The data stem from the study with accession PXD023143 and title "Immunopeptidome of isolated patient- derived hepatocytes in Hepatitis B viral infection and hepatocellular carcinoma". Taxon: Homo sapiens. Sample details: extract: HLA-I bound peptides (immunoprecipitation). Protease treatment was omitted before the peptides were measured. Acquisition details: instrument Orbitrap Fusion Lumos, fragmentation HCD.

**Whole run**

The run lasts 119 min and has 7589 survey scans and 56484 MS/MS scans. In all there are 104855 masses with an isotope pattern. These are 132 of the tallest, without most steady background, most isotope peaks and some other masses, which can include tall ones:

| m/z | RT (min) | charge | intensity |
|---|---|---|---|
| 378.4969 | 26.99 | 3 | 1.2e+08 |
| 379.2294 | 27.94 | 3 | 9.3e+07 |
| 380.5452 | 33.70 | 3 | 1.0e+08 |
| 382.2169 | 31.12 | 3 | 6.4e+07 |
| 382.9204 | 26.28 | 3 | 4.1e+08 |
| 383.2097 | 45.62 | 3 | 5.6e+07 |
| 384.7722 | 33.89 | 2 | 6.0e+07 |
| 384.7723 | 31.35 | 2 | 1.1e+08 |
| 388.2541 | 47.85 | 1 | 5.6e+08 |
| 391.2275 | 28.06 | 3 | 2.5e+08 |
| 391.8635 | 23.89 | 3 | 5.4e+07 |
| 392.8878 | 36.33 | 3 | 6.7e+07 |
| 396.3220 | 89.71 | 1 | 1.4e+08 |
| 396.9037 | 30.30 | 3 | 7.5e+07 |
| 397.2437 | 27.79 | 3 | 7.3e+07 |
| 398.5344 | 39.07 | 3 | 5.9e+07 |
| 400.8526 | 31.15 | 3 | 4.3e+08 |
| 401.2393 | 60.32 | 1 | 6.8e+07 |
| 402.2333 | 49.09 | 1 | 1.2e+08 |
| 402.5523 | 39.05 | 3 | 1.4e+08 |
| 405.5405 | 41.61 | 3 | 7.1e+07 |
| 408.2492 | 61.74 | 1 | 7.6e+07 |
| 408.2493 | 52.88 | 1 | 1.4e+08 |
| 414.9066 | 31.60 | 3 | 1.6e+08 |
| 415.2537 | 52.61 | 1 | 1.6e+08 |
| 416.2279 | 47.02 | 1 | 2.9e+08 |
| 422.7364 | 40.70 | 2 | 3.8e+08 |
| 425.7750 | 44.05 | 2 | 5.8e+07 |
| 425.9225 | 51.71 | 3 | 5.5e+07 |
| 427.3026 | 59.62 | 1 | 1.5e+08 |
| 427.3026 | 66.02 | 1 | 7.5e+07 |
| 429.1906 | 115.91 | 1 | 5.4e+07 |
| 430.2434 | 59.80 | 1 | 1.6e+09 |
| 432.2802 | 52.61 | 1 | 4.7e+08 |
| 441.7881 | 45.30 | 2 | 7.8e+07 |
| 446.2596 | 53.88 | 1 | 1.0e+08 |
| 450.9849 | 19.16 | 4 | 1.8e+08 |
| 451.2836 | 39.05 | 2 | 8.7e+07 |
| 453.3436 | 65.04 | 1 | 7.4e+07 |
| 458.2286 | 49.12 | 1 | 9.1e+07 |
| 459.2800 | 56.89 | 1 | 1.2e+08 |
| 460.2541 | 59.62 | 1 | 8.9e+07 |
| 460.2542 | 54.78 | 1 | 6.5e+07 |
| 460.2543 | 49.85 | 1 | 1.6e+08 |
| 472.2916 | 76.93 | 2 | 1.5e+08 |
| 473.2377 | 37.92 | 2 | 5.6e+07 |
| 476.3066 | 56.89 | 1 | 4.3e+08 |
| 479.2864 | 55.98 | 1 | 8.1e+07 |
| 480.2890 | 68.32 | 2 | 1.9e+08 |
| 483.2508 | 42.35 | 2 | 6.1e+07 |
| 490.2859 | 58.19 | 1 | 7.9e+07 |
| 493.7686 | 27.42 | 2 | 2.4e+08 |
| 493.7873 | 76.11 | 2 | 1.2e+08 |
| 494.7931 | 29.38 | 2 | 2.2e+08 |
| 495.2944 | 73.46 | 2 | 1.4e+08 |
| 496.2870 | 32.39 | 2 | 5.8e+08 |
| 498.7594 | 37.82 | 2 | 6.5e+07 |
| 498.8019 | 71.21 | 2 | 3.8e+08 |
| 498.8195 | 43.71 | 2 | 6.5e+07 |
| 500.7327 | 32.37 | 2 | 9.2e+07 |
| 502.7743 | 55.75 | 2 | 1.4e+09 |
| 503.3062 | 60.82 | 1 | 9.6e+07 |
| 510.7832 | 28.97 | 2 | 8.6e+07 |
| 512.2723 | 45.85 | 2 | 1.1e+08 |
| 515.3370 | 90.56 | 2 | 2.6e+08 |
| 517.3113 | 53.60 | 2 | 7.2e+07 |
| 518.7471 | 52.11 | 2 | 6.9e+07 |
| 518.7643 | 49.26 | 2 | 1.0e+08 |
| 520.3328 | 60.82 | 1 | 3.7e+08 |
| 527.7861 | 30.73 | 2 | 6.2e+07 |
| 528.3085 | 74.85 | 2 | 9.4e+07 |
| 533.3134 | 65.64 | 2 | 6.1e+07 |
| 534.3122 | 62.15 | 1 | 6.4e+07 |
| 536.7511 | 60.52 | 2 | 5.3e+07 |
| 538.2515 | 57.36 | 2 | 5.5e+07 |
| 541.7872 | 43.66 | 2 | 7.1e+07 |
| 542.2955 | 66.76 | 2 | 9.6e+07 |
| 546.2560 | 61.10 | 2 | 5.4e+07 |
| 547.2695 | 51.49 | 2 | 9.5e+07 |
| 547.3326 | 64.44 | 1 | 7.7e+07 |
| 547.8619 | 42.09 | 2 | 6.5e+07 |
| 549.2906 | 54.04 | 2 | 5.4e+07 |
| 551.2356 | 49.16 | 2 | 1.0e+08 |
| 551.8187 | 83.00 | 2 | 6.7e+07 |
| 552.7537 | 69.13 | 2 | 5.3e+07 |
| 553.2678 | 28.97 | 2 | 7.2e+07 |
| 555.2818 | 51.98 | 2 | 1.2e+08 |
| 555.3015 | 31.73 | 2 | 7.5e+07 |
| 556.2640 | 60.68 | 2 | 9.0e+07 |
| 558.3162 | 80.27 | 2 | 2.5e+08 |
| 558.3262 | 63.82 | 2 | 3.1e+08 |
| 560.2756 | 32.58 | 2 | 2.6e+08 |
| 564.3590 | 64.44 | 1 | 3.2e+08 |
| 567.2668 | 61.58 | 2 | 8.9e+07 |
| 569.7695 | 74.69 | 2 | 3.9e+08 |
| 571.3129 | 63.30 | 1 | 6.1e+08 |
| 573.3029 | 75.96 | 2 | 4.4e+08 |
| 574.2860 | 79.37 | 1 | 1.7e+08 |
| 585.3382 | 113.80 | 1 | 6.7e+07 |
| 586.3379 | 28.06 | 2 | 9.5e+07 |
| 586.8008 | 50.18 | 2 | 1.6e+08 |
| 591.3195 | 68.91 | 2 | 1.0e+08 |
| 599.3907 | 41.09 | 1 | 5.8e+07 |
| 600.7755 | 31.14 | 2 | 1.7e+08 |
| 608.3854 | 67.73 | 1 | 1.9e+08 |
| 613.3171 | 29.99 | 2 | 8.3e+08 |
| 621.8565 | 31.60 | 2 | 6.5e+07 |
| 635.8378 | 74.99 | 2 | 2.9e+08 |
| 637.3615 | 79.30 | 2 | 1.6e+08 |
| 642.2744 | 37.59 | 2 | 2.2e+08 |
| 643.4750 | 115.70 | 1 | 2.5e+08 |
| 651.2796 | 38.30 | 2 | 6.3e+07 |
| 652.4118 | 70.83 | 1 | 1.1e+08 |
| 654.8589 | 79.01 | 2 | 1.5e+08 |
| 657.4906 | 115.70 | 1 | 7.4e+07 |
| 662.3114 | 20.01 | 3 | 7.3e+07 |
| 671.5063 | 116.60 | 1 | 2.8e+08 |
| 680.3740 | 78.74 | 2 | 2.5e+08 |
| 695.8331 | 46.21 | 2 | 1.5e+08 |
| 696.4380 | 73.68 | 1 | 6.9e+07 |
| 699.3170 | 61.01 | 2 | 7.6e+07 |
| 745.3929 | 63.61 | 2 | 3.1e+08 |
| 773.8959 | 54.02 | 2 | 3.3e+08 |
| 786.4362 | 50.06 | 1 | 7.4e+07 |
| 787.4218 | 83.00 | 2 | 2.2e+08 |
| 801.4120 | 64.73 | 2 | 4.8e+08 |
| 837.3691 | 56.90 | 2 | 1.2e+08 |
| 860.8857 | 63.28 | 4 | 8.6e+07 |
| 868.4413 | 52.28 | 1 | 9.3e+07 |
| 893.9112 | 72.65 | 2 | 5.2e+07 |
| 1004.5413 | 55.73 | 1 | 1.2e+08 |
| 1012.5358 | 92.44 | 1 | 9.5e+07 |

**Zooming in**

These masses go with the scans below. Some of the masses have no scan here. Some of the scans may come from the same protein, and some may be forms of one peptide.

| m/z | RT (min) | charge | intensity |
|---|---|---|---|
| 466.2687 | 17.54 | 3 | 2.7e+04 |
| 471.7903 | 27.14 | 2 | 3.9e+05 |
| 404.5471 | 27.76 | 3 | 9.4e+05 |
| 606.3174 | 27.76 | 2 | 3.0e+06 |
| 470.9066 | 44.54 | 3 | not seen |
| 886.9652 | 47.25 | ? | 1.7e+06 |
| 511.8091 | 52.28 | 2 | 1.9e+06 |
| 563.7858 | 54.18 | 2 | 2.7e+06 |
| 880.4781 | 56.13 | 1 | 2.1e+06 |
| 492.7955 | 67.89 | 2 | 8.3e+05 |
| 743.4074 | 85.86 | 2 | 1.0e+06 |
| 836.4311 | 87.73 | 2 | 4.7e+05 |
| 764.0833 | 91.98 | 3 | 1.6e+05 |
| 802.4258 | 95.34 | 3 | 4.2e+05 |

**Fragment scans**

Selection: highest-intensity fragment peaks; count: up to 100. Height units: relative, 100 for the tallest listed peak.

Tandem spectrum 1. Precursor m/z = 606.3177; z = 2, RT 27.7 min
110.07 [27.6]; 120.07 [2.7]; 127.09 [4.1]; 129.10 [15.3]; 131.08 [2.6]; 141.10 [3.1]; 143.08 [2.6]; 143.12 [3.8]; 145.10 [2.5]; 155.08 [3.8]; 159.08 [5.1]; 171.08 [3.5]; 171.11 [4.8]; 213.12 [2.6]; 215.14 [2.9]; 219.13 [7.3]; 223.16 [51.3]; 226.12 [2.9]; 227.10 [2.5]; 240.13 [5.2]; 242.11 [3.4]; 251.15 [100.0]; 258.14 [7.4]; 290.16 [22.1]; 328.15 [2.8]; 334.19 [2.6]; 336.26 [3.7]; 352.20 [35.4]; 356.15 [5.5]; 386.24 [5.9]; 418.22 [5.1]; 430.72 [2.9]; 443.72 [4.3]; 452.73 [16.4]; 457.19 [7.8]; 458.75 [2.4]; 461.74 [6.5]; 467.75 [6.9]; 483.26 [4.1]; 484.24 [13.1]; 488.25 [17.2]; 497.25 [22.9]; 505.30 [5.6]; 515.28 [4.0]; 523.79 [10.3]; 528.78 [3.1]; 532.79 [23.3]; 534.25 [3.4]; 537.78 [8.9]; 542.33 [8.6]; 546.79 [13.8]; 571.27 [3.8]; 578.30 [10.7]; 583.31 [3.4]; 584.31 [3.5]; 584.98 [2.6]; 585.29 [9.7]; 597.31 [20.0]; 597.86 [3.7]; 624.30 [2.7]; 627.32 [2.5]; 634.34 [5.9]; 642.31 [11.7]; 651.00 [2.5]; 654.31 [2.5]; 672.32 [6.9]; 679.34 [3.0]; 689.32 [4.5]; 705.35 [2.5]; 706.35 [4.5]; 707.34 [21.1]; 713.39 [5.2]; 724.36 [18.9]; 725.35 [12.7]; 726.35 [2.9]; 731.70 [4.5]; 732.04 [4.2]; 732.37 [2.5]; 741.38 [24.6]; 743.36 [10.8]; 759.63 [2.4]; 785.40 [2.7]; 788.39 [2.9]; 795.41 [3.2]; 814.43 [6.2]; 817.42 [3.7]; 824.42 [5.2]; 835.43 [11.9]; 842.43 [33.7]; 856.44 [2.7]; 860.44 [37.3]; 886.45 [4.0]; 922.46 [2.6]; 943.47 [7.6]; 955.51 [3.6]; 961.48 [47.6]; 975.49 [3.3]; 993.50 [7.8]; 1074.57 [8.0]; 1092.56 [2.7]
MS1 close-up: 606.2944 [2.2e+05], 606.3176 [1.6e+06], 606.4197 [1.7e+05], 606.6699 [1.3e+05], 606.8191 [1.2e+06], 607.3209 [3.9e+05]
Labelled peaks:
120.07,y1
219.13,y2
505.30,y5
634.34,y6
860.44,y8
430.72,y8 2+
961.48,y9
1074.57,y10
251.15,b2
352.20,b3
578.30,b5
707.34,b6
835.43,b7
418.22,b7 2+
922.46,b8
461.74,b8 2+
993.50,b9
497.25,b9 2+
1092.56,b10
546.79,b10 2+
842.43,y8-H2O
943.47,y9-H2O
528.78,y10-H2O 2+
334.19,b3-H2O
689.32,b6-H2O
817.42,b7-H2O
452.73,b8-H2O 2+
975.49,b9-H2O
488.25,b9-H2O 2+
223.16,a2
679.34,a6
597.31,p-H2O 2+
131.08,SA-CO internal
143.12,AV-CO internal
159.08,SA internal
171.11,AV internal
215.14,LT internal
227.10,PE internal
240.13,EK-H2O internal
258.14,EK internal
328.15,TPE internal
356.15,PEE internal
386.24,KSAV internal
457.19,TPEE internal
484.24,PEEK internal
571.27,PEEKS internal
642.31,PEEKSA internal
110.07,imm(H)
Call: HLTPEEKSAVT
Conf.: near certain

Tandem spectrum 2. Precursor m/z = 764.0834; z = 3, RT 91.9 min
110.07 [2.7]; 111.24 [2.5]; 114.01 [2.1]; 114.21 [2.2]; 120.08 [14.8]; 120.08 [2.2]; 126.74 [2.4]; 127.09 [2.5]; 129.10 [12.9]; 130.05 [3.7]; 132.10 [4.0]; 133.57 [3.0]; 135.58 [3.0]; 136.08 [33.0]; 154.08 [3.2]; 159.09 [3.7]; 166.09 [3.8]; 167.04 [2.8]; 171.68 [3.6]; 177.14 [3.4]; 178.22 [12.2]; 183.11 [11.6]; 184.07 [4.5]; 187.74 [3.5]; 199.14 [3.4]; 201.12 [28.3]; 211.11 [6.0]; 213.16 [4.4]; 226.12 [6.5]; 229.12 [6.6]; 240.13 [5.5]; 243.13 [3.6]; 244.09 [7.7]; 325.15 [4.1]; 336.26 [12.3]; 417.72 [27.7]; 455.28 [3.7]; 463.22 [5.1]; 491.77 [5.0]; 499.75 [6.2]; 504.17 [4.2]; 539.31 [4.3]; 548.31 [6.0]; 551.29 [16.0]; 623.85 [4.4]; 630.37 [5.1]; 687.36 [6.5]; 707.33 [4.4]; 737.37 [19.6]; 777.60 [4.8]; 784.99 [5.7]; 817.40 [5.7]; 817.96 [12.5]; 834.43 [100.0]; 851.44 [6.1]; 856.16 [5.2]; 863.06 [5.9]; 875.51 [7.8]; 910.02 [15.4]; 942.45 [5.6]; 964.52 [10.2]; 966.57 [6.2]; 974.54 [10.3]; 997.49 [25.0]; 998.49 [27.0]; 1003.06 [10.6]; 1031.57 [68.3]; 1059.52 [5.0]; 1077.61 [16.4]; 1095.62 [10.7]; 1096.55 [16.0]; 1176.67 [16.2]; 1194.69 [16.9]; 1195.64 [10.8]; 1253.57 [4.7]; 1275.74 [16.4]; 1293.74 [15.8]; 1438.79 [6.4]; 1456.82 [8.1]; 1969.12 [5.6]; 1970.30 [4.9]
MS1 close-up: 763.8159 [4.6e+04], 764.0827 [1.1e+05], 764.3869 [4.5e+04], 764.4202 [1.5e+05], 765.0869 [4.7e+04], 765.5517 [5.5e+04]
Labelled peaks:
166.09,y1
551.29,y4
737.37,y5
834.43,y6
417.72,y6 2+
997.49,y7
1096.55,y8
1195.64,y9
817.96,y13 2+
910.02,y15 2+
974.54,y16 2+
1003.06,y17 2+
1031.57,y18 2+
229.12,b2
491.77,b10 2+
1095.62,b11
548.31,b11 2+
1194.69,b12
1293.74,b13
1456.82,b14
817.40,y6-NH3
211.11,b2-H2O
325.15,b4-H2O
851.44,b9-H2O
964.52,b10-H2O
1077.61,b11-H2O
539.31,b11-H2O 2+
1176.67,b12-H2O
1275.74,b13-H2O
201.12,a2
199.14,VV internal
213.16,LV internal
244.09,GGE internal
120.08,imm(F)
136.08,imm(Y)
159.09,imm(W)
998.49,y7 iso1
Call: EVGGEALGRLLVVYPWTQRF
Conf.: near certain

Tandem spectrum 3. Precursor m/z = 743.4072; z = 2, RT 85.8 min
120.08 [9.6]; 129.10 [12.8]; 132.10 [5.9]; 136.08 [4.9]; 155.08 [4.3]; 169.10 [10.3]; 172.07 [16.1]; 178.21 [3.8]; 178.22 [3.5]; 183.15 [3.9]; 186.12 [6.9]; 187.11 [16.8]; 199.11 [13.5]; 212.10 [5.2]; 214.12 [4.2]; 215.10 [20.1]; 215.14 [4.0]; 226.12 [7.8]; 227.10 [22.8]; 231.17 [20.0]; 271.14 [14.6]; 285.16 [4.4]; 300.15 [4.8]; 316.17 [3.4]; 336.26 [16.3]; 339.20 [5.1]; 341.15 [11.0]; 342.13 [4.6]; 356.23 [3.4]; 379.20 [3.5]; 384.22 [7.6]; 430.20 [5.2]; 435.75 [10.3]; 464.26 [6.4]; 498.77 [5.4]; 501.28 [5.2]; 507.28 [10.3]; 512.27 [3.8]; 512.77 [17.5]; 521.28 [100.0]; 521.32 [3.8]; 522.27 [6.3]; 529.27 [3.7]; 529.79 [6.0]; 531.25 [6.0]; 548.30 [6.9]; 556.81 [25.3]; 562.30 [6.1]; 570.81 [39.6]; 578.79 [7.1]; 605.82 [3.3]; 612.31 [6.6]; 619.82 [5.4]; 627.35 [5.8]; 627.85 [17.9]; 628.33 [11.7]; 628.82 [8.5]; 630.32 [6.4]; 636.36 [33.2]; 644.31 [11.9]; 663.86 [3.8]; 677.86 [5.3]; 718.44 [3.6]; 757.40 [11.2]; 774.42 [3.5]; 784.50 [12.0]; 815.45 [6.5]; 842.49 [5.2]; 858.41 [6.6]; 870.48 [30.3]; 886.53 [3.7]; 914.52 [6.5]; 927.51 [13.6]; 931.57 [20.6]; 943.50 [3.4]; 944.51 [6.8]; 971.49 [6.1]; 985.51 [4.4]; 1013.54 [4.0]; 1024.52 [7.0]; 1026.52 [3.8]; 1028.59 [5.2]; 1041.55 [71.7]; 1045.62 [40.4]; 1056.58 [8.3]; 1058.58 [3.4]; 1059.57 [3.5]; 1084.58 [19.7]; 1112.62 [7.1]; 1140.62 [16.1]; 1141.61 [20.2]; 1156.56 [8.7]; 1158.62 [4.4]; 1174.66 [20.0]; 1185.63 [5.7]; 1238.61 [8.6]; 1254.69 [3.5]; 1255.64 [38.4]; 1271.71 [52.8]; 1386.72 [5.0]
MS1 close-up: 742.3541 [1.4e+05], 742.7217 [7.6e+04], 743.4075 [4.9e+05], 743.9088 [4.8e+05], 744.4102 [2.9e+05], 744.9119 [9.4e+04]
Labelled peaks:
132.10,y1
231.17,y2
784.50,y7
931.57,y8
1045.62,y9
1174.66,y10
1271.71,y11
636.36,y11 2+
1386.72,y12
215.10,b2
858.41,b7
971.49,b8
1084.58,b9
1141.61,b10
1255.64,b11
628.33,b11 2+
677.86,b12 2+
384.22,y4-H2O
1028.59,y9-NH3
1254.69,y11-NH3
627.35,y11-H2O 2+
627.85,y11-NH3 2+
562.30,b10-H2O 2+
1238.61,b11-NH3
619.82,b11-NH3 2+
187.11,a2
943.50,a8
1056.58,a9
271.14,GNV internal
285.16,LGN internal
341.15,PEN internal
342.13,DPE internal
644.31,PENFR internal
757.40,PENFRL internal
120.08,imm(F)
Call: VDPENFRLLGNVL
Conf.: near certain

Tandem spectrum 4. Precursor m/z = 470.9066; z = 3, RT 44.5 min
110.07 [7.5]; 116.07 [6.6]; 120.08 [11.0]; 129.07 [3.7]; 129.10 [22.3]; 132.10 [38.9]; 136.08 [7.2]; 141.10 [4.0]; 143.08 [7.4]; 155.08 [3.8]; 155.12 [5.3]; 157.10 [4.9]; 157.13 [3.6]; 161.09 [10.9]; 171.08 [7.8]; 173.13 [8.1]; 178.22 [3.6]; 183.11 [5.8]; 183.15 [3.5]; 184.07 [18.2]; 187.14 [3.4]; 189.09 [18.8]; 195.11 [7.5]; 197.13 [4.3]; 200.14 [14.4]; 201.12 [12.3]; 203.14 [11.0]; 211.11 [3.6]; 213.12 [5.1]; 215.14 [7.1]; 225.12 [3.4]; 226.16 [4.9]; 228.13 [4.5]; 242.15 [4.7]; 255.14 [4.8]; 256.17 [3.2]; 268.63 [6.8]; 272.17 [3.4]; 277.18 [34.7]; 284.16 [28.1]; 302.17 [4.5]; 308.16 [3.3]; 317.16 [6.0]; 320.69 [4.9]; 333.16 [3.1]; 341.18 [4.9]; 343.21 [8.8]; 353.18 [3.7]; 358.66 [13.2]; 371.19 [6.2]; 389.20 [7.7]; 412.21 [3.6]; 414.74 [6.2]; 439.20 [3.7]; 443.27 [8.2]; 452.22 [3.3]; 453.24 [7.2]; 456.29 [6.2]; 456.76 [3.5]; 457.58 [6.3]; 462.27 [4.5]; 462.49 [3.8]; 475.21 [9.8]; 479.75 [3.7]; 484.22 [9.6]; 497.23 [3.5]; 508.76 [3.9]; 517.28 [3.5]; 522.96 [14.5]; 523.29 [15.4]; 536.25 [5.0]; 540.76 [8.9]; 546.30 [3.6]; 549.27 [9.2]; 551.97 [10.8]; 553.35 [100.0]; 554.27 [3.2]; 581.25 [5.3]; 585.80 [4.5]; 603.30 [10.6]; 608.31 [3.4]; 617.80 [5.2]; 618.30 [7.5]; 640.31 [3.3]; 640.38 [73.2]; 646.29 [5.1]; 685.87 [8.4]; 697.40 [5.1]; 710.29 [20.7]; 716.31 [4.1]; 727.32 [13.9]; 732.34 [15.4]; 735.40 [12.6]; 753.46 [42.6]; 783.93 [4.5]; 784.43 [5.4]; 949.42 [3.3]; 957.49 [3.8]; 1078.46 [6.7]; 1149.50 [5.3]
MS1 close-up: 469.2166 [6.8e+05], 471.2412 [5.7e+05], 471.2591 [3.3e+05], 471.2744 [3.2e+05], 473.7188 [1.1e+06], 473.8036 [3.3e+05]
Labelled peaks:
132.10,y1
203.14,y2
581.25,b4
710.29,b5
484.22,b7 2+
540.76,b8 2+
640.31,b10 2+
646.29,b5-CH4SO
949.42,b7-H2O
475.21,b7-H2O 2+
136.08,imm(Y)
Call: M[Oxidation]RYNEKELQAL
Conf.: very likely

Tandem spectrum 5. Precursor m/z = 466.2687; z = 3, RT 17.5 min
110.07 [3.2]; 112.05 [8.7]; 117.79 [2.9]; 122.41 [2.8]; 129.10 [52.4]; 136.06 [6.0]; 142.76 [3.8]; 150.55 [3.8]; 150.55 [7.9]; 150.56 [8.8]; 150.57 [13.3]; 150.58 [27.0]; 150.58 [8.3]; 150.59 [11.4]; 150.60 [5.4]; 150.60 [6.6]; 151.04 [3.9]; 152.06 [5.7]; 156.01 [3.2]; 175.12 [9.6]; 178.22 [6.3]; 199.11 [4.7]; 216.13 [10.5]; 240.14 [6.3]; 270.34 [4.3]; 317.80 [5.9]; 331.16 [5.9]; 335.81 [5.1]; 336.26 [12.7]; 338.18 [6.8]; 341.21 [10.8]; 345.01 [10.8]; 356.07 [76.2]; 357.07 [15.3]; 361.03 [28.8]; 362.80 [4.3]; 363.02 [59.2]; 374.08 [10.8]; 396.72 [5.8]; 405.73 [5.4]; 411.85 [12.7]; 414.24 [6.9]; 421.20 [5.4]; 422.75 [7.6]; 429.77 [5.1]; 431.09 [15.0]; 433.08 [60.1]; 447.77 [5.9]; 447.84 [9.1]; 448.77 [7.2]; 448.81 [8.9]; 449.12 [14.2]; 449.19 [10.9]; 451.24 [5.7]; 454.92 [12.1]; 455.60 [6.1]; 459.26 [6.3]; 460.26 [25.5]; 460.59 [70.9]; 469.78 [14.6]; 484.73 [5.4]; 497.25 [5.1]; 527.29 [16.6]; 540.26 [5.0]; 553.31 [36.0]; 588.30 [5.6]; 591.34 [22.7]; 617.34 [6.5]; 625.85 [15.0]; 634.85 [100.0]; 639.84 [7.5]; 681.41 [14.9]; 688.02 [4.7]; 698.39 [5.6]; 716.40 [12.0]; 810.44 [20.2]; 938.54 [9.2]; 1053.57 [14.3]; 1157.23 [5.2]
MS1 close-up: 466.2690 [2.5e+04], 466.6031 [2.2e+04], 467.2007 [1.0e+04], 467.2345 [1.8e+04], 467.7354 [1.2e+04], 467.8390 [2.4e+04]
Labelled peaks:
175.12,y1
338.18,y2
553.31,y4
681.41,y5
341.21,y5 2+
810.44,y6
405.73,y6 2+
938.54,y7
469.78,y7 2+
1053.57,y8
527.29,y8 2+
591.34,y9 2+
634.85,y10 2+
216.13,b2
459.26,b4
716.40,b6
422.75,b7 2+
396.72,y6-H2O 2+
625.85,y10-H2O 2+
199.11,b2-NH3
698.39,b6-H2O
414.24,b7-NH3 2+
460.26,p-H2O 3+
460.59,p-NH3 3+
331.16,SKD internal
Call: KSKDKEKSKYR
Conf.: near certain

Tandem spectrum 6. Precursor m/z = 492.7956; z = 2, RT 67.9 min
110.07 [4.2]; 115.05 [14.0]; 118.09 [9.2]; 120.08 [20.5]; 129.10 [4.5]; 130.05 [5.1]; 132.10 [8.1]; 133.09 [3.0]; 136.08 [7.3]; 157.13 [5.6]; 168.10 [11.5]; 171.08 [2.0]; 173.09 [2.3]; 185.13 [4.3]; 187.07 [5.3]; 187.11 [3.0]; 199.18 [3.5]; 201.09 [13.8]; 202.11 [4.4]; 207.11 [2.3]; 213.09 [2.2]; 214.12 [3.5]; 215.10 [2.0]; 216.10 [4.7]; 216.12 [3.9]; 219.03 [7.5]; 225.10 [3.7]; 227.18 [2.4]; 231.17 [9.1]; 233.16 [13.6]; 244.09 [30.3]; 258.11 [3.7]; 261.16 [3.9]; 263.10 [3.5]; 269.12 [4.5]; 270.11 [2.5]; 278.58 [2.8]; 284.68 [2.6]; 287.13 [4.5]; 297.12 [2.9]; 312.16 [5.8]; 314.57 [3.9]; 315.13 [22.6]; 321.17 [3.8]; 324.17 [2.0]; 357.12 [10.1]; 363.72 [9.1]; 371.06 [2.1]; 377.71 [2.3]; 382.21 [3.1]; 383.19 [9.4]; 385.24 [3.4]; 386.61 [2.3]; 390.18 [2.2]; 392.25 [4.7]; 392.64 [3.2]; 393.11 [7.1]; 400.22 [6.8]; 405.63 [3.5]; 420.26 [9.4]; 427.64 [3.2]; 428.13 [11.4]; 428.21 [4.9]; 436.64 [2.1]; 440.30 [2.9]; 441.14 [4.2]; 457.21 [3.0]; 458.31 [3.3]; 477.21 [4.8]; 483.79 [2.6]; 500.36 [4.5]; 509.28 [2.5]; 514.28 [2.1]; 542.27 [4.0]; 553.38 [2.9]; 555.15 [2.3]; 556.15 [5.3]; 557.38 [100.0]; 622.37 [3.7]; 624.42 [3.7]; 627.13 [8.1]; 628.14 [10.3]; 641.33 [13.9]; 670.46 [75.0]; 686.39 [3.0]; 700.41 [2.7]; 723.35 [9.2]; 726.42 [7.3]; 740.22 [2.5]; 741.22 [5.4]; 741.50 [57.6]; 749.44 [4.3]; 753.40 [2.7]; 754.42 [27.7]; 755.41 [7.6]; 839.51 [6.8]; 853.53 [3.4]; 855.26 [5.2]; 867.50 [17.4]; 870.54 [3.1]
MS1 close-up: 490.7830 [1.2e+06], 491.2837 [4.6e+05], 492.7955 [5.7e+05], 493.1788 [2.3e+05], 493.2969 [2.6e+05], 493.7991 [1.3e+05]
Labelled peaks:
118.09,y1
231.17,y2
500.36,y4
557.38,y5
670.46,y6
741.50,y7
870.54,y8
115.05,b2
244.09,b3
315.13,b4
428.21,b5
641.33,b7
321.17,b7 2+
754.42,b8
377.71,b8 2+
867.50,b9
297.12,b4-H2O
216.10,a3
287.13,a4
400.22,a5
839.51,a9
483.79,p-H2O 2+
157.13,AL-CO internal
173.09,EA-CO internal
185.13,AL internal
187.07,GE internal
199.18,LL-CO internal
201.09,EA internal
227.18,LL internal
258.11,GEA internal
440.30,LGRL internal
Call: GGEALGRLLV
Conf.: near certain

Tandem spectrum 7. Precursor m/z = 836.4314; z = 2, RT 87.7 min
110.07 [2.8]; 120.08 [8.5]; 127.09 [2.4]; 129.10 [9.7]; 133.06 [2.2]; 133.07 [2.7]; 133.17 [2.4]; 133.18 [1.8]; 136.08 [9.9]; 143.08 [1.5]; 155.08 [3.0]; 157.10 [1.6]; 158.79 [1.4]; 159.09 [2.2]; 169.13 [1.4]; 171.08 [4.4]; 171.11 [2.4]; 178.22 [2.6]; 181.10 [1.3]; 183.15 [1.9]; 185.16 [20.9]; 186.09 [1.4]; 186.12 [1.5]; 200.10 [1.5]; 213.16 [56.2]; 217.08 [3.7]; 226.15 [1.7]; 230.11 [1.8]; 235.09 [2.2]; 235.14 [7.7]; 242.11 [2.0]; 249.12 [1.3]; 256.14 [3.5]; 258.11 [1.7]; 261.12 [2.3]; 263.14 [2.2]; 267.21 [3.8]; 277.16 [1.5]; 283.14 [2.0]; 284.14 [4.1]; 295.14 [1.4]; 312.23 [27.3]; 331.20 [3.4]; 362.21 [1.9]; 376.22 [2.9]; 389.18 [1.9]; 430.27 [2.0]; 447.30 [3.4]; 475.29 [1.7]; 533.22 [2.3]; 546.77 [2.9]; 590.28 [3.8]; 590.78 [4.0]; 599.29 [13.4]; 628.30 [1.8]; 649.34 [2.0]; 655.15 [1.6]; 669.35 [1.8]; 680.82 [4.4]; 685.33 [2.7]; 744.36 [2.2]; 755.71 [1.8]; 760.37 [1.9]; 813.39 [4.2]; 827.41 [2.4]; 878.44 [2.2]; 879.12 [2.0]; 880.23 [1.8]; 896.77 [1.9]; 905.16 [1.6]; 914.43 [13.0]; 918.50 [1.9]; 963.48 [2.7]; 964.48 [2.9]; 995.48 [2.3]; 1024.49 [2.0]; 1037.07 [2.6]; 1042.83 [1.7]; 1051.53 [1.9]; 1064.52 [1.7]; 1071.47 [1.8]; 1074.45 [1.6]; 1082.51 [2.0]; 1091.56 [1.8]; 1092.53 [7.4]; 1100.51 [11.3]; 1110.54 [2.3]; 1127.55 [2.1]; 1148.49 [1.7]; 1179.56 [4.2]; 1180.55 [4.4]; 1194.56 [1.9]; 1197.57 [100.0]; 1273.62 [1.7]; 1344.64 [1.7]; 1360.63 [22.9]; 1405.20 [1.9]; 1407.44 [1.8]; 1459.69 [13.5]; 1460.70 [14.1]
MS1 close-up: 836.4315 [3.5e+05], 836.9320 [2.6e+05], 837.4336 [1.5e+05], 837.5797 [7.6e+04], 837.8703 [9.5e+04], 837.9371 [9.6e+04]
Labelled peaks:
235.09,y2
685.33,y5
813.39,y6
914.43,y7
1100.51,y8
1197.57,y9
599.29,y9 2+
1360.63,y10
680.82,y10 2+
1459.69,y11
213.16,b2
312.23,b3
475.29,b4
217.08,y2-H2O
1082.51,y8-H2O
1179.56,y9-H2O
1180.55,y9-NH3
590.28,y9-H2O 2+
185.16,a2
447.30,a4
230.11,TQ internal
235.14,VY-CO internal
256.14,PW-CO internal
261.12,YP internal
263.14,VY internal
284.14,PW internal
295.14,FF internal
362.21,VVY internal
120.08,imm(F)
136.08,imm(Y)
159.09,imm(W)
590.78,y9-H2O 2+ iso1
1460.70,y11 iso1
Call: LVVYPWTQRFFES
Conf.: near certain

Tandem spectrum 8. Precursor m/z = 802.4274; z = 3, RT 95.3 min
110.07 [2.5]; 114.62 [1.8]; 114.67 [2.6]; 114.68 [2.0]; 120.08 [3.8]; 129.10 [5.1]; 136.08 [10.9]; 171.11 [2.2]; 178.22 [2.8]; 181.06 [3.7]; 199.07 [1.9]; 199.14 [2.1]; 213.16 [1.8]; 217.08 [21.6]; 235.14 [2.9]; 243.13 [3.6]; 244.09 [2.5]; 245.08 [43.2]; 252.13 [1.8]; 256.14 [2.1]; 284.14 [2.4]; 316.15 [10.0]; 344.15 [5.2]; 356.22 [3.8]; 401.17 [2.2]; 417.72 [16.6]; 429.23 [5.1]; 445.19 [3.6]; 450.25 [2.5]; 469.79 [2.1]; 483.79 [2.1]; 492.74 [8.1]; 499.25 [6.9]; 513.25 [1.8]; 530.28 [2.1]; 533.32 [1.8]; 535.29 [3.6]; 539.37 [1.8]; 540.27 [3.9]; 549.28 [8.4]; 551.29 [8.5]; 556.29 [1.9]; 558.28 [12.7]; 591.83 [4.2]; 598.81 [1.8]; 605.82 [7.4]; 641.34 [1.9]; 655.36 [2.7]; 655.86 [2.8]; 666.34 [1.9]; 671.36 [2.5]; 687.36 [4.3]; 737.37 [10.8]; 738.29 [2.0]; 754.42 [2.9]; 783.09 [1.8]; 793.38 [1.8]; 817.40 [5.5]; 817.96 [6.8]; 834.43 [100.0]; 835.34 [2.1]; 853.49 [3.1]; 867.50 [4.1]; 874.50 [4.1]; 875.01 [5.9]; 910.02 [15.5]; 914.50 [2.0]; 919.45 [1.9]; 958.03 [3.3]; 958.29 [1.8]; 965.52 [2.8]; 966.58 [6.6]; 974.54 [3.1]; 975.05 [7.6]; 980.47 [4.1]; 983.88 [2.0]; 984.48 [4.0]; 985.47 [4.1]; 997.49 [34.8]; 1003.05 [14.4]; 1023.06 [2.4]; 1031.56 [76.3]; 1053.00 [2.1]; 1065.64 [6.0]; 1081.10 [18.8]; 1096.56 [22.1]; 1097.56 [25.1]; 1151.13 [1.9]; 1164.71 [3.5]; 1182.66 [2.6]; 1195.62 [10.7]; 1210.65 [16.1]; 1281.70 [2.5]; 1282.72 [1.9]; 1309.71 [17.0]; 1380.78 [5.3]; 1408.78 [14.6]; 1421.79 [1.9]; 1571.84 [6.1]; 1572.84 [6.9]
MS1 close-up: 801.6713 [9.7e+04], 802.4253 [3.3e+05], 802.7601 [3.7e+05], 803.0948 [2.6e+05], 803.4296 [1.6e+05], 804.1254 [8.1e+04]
Compared with scan 2, this peptide measures about 115.03 Da heavier. Shared peaks include scan 2's y7, y8, y9, y13 2+, y15 2+, y16 2+, y17 2+ and y18 2+. Shifted by that mass, divided by the ion's charge: that scan's b2 to 344.15 (b3 here), b10 2+ to 549.28 (b11 2+ here), b11 to 1210.65 (b12 here), b11 2+ to 605.82 (b12 2+ here), b12 to 1309.71 (b13 here).
Labelled peaks:
450.25,y3
551.29,y4
737.37,y5
834.43,y6
417.72,y6 2+
997.49,y7
499.25,y7 2+
1096.56,y8
1195.62,y9
1421.79,y11
817.96,y13 2+
874.50,y14 2+
910.02,y15 2+
974.54,y16 2+
1003.05,y17 2+
1031.56,y18 2+
1081.10,y19 2+
245.08,b2
344.15,b3
401.17,b4
984.48,b10
492.74,b10 2+
1097.56,b11
549.28,b11 2+
1210.65,b12
605.82,b12 2+
1309.71,b13
655.36,b13 2+
1408.78,b14
1571.84,b15
817.40,y6-NH3
1023.06,y18-NH3 2+
217.08,a2
316.15,a3
1380.78,a14
171.11,LG internal
199.14,VV internal
213.16,LV internal
244.09,GGE internal
256.14,PW-CO internal
284.14,PW internal
120.08,imm(F)
136.08,imm(Y)
655.86,b13 2+ iso1
985.47,b10 iso1
1572.84,b15 iso1
Call: DEVGGEALGRLLVVYPWTQRF
Conf.: near certain

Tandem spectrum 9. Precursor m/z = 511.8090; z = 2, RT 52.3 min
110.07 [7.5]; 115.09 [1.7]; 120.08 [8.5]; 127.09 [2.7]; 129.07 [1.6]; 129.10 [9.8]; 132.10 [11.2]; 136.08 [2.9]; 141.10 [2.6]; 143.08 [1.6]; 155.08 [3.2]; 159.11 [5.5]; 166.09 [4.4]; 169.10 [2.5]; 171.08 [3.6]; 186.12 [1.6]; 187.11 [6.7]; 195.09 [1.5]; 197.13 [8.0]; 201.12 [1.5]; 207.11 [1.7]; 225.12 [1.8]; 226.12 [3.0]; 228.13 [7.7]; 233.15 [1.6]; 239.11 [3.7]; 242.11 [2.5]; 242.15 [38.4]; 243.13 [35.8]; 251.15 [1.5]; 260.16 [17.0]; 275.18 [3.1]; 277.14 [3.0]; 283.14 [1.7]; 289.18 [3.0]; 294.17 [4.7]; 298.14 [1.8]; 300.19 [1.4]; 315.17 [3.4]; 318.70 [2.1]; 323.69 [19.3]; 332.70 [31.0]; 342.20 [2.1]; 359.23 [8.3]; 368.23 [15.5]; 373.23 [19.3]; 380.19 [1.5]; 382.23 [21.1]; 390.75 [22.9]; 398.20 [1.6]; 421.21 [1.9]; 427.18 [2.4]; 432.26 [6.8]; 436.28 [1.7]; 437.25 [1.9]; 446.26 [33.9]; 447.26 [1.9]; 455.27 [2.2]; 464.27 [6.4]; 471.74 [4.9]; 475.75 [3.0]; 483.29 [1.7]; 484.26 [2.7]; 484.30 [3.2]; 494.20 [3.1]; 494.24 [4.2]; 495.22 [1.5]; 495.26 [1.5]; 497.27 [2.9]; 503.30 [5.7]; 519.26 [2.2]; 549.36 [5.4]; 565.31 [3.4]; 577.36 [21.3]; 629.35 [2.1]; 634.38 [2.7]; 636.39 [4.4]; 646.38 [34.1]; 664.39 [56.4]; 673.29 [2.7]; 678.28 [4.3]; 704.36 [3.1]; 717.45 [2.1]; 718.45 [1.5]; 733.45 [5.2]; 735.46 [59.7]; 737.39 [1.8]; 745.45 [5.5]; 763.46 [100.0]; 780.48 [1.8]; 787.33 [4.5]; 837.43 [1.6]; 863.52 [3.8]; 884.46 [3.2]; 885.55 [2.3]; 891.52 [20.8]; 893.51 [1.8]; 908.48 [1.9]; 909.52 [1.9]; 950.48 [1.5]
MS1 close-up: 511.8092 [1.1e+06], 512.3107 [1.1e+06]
Labelled peaks:
132.10,y1
260.16,y2
359.23,y3
446.26,y4
885.55,y8
294.17,b2
464.27,b4
577.36,b5
289.18,b5 2+
664.39,b6
332.70,b6 2+
763.46,b7
382.23,b7 2+
891.52,b8
242.15,y2-H2O
243.13,y2-NH3
342.20,y3-NH3
277.14,b2-NH3
646.38,b6-H2O
323.69,b6-H2O 2+
745.45,b7-H2O
373.23,b7-H2O 2+
437.25,b8-H2O 2+
436.28,a4
549.36,a5
636.39,a6
735.46,a7
863.52,a8
503.30,p-NH3 2+
159.11,SV-CO internal
169.10,SV-H2O internal
187.11,SV internal
201.12,LS internal
228.13,VQ internal
300.19,LSV internal
315.17,SVQ internal
110.07,imm(H)
Call: HRVALSVQL
Conf.: near certain

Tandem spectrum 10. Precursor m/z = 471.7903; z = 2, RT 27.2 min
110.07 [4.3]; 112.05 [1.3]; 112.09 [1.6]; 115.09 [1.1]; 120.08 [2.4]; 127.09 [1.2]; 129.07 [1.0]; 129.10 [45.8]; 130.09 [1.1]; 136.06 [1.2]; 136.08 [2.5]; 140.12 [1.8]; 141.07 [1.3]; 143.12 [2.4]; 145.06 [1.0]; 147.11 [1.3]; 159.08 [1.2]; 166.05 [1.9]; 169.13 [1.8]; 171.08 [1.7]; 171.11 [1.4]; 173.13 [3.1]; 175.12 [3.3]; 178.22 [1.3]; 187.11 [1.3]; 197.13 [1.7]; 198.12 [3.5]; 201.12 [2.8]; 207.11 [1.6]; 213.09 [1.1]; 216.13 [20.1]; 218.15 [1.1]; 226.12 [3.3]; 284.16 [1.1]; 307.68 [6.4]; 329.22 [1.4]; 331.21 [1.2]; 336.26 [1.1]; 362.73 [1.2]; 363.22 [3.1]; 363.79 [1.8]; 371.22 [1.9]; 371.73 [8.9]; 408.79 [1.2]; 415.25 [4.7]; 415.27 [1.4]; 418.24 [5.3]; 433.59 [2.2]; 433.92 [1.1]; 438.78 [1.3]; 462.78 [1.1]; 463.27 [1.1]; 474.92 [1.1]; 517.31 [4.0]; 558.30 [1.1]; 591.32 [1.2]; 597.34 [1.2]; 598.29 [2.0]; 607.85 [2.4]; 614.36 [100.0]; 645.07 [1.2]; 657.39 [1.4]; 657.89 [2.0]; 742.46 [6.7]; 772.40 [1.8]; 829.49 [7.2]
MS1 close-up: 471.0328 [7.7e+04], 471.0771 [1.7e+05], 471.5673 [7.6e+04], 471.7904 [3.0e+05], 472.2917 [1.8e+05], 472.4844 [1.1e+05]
Labelled peaks:
175.12,y1
331.21,y3
418.24,y4
517.31,y5
614.36,y6
307.68,y6 2+
742.46,y7
371.73,y7 2+
829.49,y8
415.25,y8 2+
201.12,b2
329.22,b3
597.34,y6-NH3
362.73,y7-H2O 2+
363.22,y7-NH3 2+
173.13,a2
462.78,p-H2O 2+
463.27,p-NH3 2+
169.13,PV-CO internal
187.11,VS internal
197.13,PV internal
198.12,SK-H2O internal
216.13,SK internal
284.16,PVS internal
112.09,imm(R-NH3)
Call: ISKPVSVGR
Conf.: near certain

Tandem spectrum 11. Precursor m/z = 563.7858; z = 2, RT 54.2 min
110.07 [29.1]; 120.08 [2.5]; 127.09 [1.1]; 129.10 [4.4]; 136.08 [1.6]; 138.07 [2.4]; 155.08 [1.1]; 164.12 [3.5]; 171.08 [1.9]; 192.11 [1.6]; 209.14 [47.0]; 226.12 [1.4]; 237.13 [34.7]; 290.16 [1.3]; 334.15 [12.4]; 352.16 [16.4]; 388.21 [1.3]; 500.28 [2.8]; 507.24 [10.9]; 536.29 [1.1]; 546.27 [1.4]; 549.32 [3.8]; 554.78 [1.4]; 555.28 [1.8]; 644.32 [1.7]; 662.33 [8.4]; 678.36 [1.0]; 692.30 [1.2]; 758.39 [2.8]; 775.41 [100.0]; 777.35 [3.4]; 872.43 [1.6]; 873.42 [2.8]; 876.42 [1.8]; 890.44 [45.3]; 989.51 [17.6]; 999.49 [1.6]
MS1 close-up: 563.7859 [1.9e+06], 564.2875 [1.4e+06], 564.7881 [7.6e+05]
Labelled peaks:
549.32,y4
678.36,y5
775.41,y6
388.21,y6 2+
890.44,y7
989.51,y8
237.13,b2
352.16,b3
692.30,b6
758.39,y6-NH3
872.43,y7-H2O
873.42,y7-NH3
334.15,b3-H2O
209.14,a2
554.78,p-H2O 2+
555.28,p-NH3 2+
644.32,PENFR internal
110.07,imm(H)
120.08,imm(F)
Call: HVDPENFRL
Conf.: near certain

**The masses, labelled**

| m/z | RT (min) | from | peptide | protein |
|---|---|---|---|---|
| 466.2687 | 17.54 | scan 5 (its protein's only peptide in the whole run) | KSKDKEKSKYR | PPIL4 (rests on one peptide) |
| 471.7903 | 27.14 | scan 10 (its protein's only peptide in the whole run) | ISKPVSVGR | ZNF512B (rests on one peptide) |
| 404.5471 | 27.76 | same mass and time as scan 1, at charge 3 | HLTPEEKSAVT | HBB (or a close relative) |
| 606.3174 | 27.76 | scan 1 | HLTPEEKSAVT | HBB (or a close relative) |
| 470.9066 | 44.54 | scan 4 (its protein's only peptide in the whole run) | M[Oxidation]RYNEKELQAL | PLEKHJ1 (rests on one peptide) |
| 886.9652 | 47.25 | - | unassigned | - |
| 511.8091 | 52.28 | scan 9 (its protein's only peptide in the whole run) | HRVALSVQL | SHARPIN (rests on one peptide) |
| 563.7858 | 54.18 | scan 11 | HVDPENFRL | HBB (or a close relative) |
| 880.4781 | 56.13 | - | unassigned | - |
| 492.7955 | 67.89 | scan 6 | GGEALGRLLV | HBB (or a close relative) |
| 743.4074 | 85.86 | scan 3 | VDPENFRLLGNVL | HBB (or a close relative) |
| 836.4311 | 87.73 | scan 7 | LVVYPWTQRFFES | HBB (or a close relative) |
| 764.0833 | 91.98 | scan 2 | EVGGEALGRLLVVYPWTQRF | HBB (or a close relative) |
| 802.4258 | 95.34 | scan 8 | DEVGGEALGRLLVVYPWTQRF | HBB (or a close relative) |

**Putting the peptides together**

- Scans 1, 2, 3, 6, 7, 8 and 11: 7 peptides of Hemoglobin subunit beta (HBB, P68871). These scans cover residues 3-13, 22-45 and 98-111 of its 147 residues. 4 of the peptides could also come from a close relative.